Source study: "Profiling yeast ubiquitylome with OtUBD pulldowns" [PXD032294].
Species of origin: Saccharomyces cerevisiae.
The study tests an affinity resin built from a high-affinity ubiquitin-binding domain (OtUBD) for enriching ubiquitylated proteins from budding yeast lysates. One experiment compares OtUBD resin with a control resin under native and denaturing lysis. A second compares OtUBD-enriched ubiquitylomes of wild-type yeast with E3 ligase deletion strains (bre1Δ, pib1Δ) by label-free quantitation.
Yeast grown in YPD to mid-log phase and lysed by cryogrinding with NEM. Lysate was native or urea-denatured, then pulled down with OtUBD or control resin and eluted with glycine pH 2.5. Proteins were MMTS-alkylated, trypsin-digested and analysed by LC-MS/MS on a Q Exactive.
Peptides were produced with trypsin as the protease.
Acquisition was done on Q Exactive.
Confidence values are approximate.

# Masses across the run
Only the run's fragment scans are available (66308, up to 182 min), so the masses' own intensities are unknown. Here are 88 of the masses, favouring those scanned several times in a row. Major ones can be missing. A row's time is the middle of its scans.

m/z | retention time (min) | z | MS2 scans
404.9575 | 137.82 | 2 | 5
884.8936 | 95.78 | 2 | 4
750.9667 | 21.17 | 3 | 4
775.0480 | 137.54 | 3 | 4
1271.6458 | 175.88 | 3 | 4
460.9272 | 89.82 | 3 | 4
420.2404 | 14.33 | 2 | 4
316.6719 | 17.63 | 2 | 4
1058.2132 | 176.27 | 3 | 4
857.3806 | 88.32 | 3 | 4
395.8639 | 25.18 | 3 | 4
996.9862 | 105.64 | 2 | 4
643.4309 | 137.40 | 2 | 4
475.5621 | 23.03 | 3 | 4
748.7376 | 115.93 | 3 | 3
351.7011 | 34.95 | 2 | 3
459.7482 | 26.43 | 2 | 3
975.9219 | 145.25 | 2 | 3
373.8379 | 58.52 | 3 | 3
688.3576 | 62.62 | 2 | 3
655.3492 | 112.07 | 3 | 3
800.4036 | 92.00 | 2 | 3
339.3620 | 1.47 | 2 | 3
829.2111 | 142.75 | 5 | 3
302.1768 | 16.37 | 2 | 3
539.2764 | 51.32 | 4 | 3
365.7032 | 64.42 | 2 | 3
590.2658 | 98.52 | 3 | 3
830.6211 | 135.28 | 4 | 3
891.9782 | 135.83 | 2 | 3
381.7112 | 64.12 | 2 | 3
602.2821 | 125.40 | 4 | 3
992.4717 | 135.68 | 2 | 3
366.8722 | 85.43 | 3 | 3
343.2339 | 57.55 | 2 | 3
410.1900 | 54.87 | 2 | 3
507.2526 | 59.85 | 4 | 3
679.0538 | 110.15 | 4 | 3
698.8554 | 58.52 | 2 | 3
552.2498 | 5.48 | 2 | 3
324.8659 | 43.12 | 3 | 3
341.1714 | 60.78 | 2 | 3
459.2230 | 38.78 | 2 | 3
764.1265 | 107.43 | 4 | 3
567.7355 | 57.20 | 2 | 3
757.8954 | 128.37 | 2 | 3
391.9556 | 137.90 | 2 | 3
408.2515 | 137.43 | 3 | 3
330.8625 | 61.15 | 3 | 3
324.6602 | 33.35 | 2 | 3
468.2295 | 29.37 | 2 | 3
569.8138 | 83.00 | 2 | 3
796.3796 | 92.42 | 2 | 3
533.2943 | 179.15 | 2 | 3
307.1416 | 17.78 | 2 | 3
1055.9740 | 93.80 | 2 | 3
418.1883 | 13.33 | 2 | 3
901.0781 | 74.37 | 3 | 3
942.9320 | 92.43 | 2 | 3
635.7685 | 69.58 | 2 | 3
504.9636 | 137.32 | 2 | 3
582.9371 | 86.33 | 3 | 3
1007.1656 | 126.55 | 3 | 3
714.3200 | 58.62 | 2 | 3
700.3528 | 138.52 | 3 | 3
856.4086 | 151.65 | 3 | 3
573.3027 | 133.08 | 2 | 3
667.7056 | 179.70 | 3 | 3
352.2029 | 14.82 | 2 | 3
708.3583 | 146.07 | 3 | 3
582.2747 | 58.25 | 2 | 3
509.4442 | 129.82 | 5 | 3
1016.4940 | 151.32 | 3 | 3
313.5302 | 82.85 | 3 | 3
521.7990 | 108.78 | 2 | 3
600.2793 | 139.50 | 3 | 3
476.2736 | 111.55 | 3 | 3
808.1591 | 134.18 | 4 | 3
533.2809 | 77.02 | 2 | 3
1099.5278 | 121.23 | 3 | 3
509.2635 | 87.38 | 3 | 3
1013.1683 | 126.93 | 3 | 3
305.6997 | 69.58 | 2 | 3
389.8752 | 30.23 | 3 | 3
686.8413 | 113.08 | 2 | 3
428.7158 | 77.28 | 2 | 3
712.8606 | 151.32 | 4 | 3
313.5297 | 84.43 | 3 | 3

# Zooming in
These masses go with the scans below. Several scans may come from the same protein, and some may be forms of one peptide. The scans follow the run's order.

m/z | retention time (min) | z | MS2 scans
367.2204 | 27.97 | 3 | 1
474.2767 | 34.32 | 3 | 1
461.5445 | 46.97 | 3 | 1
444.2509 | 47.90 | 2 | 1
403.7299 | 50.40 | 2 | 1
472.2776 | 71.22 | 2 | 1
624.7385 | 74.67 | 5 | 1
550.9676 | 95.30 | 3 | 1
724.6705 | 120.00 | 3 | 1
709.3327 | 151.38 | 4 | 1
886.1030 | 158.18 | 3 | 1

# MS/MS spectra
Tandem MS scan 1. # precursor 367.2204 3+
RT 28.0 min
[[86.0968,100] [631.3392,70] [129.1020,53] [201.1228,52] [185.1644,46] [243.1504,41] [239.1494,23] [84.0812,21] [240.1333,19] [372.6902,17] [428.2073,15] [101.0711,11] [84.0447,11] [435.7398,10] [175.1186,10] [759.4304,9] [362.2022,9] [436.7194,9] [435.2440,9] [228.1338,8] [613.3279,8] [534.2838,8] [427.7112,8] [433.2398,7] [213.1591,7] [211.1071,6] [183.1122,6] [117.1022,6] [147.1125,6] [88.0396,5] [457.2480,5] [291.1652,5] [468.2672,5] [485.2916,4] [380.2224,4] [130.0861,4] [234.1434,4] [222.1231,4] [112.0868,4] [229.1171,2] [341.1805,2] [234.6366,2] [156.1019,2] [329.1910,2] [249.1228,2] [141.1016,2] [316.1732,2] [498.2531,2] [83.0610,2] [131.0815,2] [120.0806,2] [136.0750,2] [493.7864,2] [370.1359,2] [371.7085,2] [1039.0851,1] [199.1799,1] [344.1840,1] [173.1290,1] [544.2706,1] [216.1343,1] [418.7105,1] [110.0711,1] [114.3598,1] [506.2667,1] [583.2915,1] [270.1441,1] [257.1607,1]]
Best candidate: LVQKPTAAGSK - very high
Ions assigned:
y1: 147.1125
y2: 234.1434
y3: 291.1652
y4: 362.2022
y5: 433.2398
y6: 534.2838
y7: 631.3392
y7++: 316.1732
y8: 759.4304
y8++: 380.2224
y10++: 493.7864
b2: 213.1591
y1-H2O: 129.1020
y1-NH3: 130.0861
y2-H2O: 216.1343
y7-H2O: 613.3279
y8-NH3++: 371.7085
y9-H2O++: 435.2440
y9-NH3++: 435.7398
b10-H2O++: 468.2672
a2: 185.1644
VQ internal: 228.1338
QK internal: 257.1607
PTA internal: 270.1441
PTAA internal: 341.1805
imm. Q-NH3: 84.0447
imm. K-NH3: 84.0812
imm. L/I: 86.0968
imm. Q: 101.0711

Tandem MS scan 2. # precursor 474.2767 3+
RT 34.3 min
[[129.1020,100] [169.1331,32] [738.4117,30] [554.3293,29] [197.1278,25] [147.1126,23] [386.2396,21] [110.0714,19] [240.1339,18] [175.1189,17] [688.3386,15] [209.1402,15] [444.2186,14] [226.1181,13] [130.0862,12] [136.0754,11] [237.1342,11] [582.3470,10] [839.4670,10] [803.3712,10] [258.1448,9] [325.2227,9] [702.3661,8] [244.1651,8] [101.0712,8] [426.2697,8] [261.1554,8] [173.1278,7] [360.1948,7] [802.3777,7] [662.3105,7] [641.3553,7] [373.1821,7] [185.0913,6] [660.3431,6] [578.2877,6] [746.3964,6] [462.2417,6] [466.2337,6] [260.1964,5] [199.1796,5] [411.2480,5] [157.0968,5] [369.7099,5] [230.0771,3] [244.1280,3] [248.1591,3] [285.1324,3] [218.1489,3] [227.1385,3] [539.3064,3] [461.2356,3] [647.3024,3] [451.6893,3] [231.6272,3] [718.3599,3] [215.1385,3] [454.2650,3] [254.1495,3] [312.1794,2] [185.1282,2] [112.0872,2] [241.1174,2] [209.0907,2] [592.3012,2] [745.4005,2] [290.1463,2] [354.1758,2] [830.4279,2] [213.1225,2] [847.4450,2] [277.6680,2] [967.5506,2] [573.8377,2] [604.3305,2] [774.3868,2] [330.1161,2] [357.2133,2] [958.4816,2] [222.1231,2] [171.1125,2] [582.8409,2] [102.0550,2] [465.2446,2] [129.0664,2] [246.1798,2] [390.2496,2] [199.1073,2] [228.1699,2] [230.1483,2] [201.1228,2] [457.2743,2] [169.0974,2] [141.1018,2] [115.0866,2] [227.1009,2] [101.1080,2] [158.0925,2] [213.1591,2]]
Best candidate: KEPVKTPSPAPAAK - very high
Ions assigned:
y1: 147.1126
y2: 218.1489
y4: 386.2396
y5: 457.2743
y6: 554.3293
y6++: 277.6680
y7: 641.3553
y8: 738.4117
y8++: 369.7099
y9: 839.4670
y10: 967.5506
y12++: 582.3470
b2: 258.1448
b4: 454.2650
y1-H2O: 129.1020
y1-NH3: 130.0862
y2-NH3: 201.1228
y7-H2O++: 312.1794
b2-H2O: 240.1339
b2-NH3: 241.1174
b3-H2O++: 169.0974
a1: 101.1080
a2: 230.1483
a4: 426.2697
PVK internal: 325.2227
imm. E: 102.0550
Further peaks fit a co-eluting peptide: RTDAPFNK, charge 2, m/z 474.75; its peaks: y2 261.1554, b3 373.1821, b4 444.2186, b6 688.3386, b7 802.3777

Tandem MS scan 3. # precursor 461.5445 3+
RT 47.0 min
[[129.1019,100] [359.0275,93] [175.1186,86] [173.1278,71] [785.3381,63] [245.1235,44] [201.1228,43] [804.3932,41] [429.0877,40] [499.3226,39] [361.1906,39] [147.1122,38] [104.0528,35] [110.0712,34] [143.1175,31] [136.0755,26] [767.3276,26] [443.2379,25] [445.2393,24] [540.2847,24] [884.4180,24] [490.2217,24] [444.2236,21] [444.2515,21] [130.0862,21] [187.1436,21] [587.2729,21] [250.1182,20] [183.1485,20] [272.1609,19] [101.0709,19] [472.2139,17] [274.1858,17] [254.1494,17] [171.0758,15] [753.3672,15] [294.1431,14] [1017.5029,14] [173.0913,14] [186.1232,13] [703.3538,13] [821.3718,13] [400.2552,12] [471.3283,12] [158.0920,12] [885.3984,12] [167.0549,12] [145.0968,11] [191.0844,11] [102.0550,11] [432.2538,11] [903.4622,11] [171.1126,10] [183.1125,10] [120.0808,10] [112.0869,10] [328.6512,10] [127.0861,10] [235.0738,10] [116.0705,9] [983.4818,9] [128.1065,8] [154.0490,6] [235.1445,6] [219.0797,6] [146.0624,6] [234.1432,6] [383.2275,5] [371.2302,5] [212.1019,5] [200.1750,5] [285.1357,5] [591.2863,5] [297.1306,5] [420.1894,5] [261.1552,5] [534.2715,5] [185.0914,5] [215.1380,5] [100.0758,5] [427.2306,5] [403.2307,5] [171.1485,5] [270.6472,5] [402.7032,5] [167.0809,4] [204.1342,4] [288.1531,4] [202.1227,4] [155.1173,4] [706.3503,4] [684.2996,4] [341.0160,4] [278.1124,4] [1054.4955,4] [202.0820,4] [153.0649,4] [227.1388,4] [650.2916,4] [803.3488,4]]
Best candidate: MSM(ox)NVTYHEVR - low or M(ox)SMNVTYHEVR - low
These differ only in where the modification sits.
Ions assigned for the leading candidate:
y1: 175.1186
y2: 274.1858
y3: 403.2307
y4: 540.2847
y4++: 270.6472
y5: 703.3538
y6: 804.3932
y6++: 402.7032
y7: 903.4622
y8: 1017.5029
b2: 219.0797
y1-NH3: 158.0920
y7-H2O++: 443.2379
a2: 191.0844
imm. E: 102.0550
imm. M: 104.0528
imm. H: 110.0712
imm. R-NH3: 112.0869
imm. Y: 136.0755

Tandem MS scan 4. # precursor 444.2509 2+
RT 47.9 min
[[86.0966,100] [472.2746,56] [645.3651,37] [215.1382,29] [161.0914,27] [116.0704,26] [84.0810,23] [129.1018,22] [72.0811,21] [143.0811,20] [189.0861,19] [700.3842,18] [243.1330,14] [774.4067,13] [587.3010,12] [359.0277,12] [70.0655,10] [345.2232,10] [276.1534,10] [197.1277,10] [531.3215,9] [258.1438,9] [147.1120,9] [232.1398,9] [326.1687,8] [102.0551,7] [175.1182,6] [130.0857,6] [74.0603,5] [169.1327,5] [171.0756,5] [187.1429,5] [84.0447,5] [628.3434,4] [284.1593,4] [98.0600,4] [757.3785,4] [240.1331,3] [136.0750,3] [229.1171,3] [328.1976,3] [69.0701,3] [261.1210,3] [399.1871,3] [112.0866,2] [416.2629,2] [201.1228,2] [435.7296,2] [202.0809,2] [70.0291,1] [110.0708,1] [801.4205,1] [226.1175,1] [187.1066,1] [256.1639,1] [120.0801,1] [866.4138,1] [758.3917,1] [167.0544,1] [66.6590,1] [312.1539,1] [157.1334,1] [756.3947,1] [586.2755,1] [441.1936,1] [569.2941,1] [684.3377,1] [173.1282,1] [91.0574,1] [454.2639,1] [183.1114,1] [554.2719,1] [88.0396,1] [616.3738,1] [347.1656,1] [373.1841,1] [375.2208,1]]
Best candidate: IENSVIGR - very high
Ions assigned:
y1: 175.1182
y2: 232.1398
y3: 345.2232
y5: 531.3215
y6: 645.3651
y7: 774.4067
b2: 243.1330
y3-NH3: 328.1976
y6-NH3: 628.3434
y7-H2O: 756.3947
y7-NH3: 757.3785
a2: 215.1382
imm. V: 72.0811
imm. E-H2O: 84.0447
imm. L/I: 86.0966
imm. E: 102.0551
imm. R-NH3: 112.0866

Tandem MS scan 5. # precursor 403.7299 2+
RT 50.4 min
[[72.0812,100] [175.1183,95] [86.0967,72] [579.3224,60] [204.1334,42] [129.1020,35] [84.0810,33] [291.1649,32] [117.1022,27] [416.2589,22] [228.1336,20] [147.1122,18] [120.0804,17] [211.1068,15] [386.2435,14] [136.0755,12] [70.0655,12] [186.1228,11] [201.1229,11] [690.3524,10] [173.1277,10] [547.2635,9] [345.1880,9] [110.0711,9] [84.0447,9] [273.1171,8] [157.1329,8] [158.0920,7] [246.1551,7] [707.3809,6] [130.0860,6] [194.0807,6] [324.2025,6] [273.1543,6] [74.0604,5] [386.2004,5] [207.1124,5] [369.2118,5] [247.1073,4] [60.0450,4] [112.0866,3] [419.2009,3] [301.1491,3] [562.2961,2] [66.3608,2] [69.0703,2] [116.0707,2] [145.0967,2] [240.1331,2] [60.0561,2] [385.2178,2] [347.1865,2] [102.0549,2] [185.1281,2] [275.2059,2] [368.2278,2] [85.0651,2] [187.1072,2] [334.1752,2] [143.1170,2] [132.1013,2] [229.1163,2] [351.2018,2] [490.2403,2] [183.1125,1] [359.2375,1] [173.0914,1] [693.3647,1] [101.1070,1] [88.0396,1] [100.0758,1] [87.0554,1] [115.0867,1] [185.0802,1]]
Best candidate: VQYGLAR - very high
Ions assigned:
y1: 175.1183
y2: 246.1551
y3: 359.2375
y4: 416.2589
y5: 579.3224
y6: 707.3809
b2: 228.1336
y1-NH3: 158.0920
y5-NH3: 562.2961
y6-NH3: 690.3524
b2-NH3: 211.1068
LA-CO internal: 157.1329
LA internal: 185.1281
YGL internal: 334.1752
imm. V: 72.0812
imm. Q-NH3: 84.0447
imm. L/I: 86.0967
imm. R-NH3: 112.0866
imm. Y: 136.0755

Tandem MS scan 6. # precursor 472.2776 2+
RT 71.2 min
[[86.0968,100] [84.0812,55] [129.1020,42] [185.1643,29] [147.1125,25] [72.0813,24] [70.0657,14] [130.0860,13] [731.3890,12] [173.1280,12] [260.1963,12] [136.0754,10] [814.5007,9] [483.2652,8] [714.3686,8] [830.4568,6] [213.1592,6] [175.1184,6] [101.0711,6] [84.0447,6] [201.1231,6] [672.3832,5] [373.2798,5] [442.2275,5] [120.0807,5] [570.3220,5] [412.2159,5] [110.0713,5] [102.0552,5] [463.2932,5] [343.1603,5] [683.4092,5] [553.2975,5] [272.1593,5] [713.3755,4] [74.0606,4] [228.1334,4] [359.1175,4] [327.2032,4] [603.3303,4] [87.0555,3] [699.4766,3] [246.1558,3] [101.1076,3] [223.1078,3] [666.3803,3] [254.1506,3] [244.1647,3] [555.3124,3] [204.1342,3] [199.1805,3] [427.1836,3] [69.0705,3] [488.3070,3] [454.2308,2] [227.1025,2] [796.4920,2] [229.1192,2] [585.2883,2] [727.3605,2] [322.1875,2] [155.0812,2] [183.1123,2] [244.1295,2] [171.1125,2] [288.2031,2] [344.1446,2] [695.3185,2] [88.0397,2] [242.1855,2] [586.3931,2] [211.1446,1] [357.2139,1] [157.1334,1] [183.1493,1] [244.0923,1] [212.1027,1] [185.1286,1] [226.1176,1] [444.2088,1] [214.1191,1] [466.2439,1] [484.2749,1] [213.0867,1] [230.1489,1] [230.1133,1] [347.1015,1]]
Best candidate: IVQDDILK - very high
Ions assigned:
y1: 147.1125
y2: 260.1963
y3: 373.2798
y4: 488.3070
y5: 603.3303
y6: 731.3890
y7: 830.4568
b2: 213.1592
y1-H2O: 129.1020
y1-NH3: 130.0860
y2-H2O: 242.1855
y6-H2O: 713.3755
y6-NH3: 714.3686
a2: 185.1643
DI-CO internal: 201.1231
VQ internal: 228.1334
DI internal: 229.1192
QD internal: 244.0923
VQD internal: 343.1603
DDI internal: 344.1446
QDD internal: 359.1175
imm. V: 72.0813
imm. Q-NH3: 84.0447
imm. K-NH3: 84.0812
imm. L/I: 86.0968
imm. D: 88.0397
imm. Q: 101.0711
imm. K: 101.1076

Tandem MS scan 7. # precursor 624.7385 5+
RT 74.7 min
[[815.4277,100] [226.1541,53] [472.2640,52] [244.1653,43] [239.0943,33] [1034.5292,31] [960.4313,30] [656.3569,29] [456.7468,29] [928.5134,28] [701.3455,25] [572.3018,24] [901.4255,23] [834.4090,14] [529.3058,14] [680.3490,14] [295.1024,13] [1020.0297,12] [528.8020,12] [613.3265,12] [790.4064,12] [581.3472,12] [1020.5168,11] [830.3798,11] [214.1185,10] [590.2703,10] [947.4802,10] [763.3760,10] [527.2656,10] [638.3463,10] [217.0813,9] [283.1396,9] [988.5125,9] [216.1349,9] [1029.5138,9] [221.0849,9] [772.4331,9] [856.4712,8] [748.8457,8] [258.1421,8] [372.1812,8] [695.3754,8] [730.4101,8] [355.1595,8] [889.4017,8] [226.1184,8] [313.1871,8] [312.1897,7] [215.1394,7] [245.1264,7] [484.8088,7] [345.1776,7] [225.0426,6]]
Best candidate: KSEPTIISPKPFSKPQEPVKAEEAEQPK - high
Ions assigned:
y2: 244.1653
y5: 572.3018
y6: 701.3455
y7: 830.3798
y8: 901.4255
y9: 1029.5138
y11++: 613.3265
y14++: 790.4064
y14+++: 527.2656
y18++: 1020.0297
y18+++: 680.3490
b2: 216.1349
b3: 345.1776
b6: 656.3569
b8: 856.4712
y2-H2O: 226.1541
b6-H2O: 638.3463
PTI internal: 312.1897
SPK internal: 313.1871
PQE internal: 355.1595

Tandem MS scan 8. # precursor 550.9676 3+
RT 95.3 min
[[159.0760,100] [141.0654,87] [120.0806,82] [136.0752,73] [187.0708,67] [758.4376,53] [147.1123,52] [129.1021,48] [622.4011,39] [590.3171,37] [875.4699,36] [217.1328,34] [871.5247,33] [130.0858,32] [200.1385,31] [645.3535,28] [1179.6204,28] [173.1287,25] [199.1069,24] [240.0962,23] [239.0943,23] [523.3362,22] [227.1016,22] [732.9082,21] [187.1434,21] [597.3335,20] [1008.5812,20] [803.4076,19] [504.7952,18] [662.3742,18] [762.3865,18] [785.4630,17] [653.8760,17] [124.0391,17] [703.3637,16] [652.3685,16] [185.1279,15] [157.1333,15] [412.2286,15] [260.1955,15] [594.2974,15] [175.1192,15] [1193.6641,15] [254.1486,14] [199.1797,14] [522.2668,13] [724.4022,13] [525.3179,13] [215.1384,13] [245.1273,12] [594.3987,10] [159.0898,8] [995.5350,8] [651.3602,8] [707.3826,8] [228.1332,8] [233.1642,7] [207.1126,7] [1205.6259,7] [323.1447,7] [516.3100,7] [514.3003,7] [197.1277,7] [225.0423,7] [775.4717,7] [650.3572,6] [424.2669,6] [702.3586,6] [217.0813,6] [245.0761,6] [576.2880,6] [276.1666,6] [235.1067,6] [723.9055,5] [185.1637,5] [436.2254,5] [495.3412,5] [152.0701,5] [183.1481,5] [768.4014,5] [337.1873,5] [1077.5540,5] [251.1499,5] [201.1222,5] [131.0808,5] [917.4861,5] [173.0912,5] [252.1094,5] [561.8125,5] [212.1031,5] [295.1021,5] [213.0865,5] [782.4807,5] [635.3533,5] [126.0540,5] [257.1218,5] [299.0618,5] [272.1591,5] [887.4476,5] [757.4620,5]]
Best candidate: GEGTIANHLLEQQIK - very high
Ions assigned:
y1: 147.1123
y2: 260.1955
y4: 516.3100
y5: 645.3535
y6: 758.4376
y7: 871.5247
y8: 1008.5812
y8++: 504.7952
y9++: 561.8125
y10: 1193.6641
y10++: 597.3335
y11++: 653.8760
y13++: 732.9082
b2: 187.0708
y1-H2O: 129.1021
y1-NH3: 130.0858
y13-H2O++: 723.9055
y13-NH3++: 724.4022
a2: 159.0760
GTI-H2O internal: 254.1486
GTI internal: 272.1591
ANH internal: 323.1447
IANH internal: 436.2254

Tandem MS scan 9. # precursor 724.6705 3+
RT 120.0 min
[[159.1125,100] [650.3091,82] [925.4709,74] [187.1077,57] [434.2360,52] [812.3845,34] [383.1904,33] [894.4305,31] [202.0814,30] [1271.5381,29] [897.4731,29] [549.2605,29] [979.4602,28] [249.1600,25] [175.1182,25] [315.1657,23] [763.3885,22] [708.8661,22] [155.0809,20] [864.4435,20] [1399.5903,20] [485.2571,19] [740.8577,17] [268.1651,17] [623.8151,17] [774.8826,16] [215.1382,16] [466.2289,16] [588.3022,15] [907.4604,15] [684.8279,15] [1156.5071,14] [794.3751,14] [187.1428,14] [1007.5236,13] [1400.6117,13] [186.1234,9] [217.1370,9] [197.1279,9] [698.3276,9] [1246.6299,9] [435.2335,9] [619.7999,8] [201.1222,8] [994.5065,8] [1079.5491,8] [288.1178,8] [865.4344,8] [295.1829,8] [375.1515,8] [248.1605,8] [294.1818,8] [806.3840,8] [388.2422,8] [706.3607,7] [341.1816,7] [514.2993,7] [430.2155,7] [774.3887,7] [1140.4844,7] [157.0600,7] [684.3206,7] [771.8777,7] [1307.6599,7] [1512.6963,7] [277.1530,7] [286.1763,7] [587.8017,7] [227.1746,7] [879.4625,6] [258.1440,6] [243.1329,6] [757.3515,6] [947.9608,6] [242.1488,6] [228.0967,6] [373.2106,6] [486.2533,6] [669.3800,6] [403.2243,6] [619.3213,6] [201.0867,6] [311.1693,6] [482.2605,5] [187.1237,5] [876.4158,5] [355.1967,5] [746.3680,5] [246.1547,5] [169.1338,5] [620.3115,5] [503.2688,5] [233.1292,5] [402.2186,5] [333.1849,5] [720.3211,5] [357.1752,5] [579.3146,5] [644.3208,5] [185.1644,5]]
Best candidate: SVVSSAELQDC(mmts)ISTSHYATK - very high
Ions assigned:
y2: 248.1605
y4: 482.2605
y5: 619.3213
y6: 706.3607
y8: 894.4305
y9: 1007.5236
y10: 1156.5071
y11: 1271.5381
y12: 1399.5903
y13: 1512.6963
b2: 187.1077
b3: 286.1763
b4: 373.2106
y8-H2O: 876.4158
b3-H2O: 268.1651
b4-H2O: 355.1967
a2: 159.1125
SAE internal: 288.1178
LQD internal: 357.1752
SSAE internal: 375.1515

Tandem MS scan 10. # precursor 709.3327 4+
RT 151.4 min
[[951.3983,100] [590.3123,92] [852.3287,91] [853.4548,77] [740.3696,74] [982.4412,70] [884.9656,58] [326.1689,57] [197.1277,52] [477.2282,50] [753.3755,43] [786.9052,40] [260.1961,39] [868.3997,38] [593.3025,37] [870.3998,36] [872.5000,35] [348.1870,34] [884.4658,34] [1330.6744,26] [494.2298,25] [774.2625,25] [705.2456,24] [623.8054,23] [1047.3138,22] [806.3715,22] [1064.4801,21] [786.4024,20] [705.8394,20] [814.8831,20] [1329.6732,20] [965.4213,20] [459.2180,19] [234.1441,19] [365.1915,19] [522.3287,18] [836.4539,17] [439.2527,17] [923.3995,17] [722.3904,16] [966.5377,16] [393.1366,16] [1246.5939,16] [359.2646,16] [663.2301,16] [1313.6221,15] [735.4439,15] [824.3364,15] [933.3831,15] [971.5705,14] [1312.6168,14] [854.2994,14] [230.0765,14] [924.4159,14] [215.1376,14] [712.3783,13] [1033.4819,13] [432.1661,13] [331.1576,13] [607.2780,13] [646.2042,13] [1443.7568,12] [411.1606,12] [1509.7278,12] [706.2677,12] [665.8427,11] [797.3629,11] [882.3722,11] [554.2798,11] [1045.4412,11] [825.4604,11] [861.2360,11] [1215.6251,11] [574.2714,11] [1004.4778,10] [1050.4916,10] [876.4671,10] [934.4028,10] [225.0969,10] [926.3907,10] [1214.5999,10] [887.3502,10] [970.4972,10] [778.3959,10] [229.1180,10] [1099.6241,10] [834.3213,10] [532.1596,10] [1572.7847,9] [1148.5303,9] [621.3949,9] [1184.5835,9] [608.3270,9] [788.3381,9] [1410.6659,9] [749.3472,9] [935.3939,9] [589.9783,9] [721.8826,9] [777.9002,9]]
Best candidate: AGVHEVFLIC(mmts)SSHANQINDYIENSK - high
Ions assigned:
y2: 234.1441
y3: 348.1870
y4: 477.2282
y5: 590.3123
y6: 753.3755
y7: 868.3997
y8: 982.4412
b4: 365.1915
b5: 494.2298
b6: 593.3025
b7: 740.3696
b8: 853.4548
b9: 966.5377
b14++: 749.3472
b15++: 806.3715
b16++: 870.3998
y3-NH3: 331.1576
y4-H2O: 459.2180
y8-NH3: 965.4213
y16-NH3++: 926.3907
b15-H2O++: 797.3629
a7: 712.3783
a8: 825.4604
NDY internal: 393.1366
Further peaks fit a co-eluting peptide: YMHSADFVLPVEIDDQVHNVYVIK, charge 4, m/z 708.61; its peaks: y2 260.1961, y3 359.2646, b3 432.1661, y4 522.3287, y5 621.3949, b7 852.3287, y7 872.5000, b8 951.3983, b9 1064.4801, y9 1099.6241, y11 1329.6732

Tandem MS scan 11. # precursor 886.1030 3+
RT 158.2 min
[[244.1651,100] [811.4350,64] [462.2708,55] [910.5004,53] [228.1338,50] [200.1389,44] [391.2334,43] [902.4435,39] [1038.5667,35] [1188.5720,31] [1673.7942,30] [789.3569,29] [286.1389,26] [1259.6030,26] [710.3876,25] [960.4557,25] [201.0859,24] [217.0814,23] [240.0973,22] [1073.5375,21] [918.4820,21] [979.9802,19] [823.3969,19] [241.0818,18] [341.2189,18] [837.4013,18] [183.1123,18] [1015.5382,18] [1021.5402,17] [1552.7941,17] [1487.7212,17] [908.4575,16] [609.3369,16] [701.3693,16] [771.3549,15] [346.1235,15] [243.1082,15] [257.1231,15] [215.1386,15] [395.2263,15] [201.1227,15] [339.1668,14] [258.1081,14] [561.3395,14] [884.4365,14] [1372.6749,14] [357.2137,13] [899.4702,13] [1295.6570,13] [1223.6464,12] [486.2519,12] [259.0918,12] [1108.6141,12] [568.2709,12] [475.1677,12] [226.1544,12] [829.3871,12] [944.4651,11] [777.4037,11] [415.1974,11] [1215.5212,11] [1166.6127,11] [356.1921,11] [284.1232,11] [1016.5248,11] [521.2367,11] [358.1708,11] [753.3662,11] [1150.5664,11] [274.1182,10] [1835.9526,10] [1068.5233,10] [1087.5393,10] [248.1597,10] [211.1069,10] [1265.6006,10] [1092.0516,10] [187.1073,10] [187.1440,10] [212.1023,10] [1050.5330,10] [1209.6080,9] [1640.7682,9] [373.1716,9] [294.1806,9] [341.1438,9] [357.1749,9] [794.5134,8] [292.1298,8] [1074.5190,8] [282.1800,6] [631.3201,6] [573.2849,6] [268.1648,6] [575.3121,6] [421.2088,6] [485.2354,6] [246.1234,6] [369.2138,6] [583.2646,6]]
Best candidate: AESWYQQVIASKDEIMTDVPAFK - high
Ions assigned:
y2: 294.1806
y3++: 183.1123
y4: 462.2708
y5: 561.3395
y7: 777.4037
y8: 908.4575
y9: 1021.5402
y10: 1150.5664
y11: 1265.6006
y19++: 1092.0516
b2: 201.0859

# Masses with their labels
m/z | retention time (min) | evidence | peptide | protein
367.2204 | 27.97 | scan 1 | LVQKPTAAGSK | ABP1
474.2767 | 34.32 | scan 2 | KEPVKTPSPAPAAK | ABP1
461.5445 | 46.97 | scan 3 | MSM(ox)NVTYHEVR (site uncertain) | GCD6
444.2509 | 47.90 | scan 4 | IENSVIGR | GCD6
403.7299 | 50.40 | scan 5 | VQYGLAR | ABP1
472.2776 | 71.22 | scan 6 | IVQDDILK | TAH11
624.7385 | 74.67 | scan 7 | KSEPTIISPKPFSKPQEPVKAEEAEQPK | ABP1
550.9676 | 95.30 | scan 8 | GEGTIANHLLEQQIK | TAH11
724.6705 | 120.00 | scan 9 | SVVSSAELQDC(mmts)ISTSHYATK | TAH11
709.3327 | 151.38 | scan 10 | AGVHEVFLIC(mmts)SSHANQINDYIENSK | GCD6
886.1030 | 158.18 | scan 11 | AESWYQQVIASKDEIMTDVPAFK | TAH11

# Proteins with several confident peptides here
- Scans 1, 2, 5 and 7: 4 peptides of Actin-binding protein (ABP1, P15891). These scans cover residues 64-70, 176-189, 248-258 and 382-409 of its 592 residues.
- Scans 3, 4 and 10: 3 peptides of Translation initiation factor eIF2B subunit epsilon (GCD6, P32501). These scans cover residues 70-94, 357-364 and 575-585 of its 712 residues.
- Scans 6, 8, 9 and 11: 4 peptides of Cell division cycle protein CDT1 (TAH11, P47112). These scans cover residues 132-151, 274-288, 355-362 and 407-429 of its 604 residues.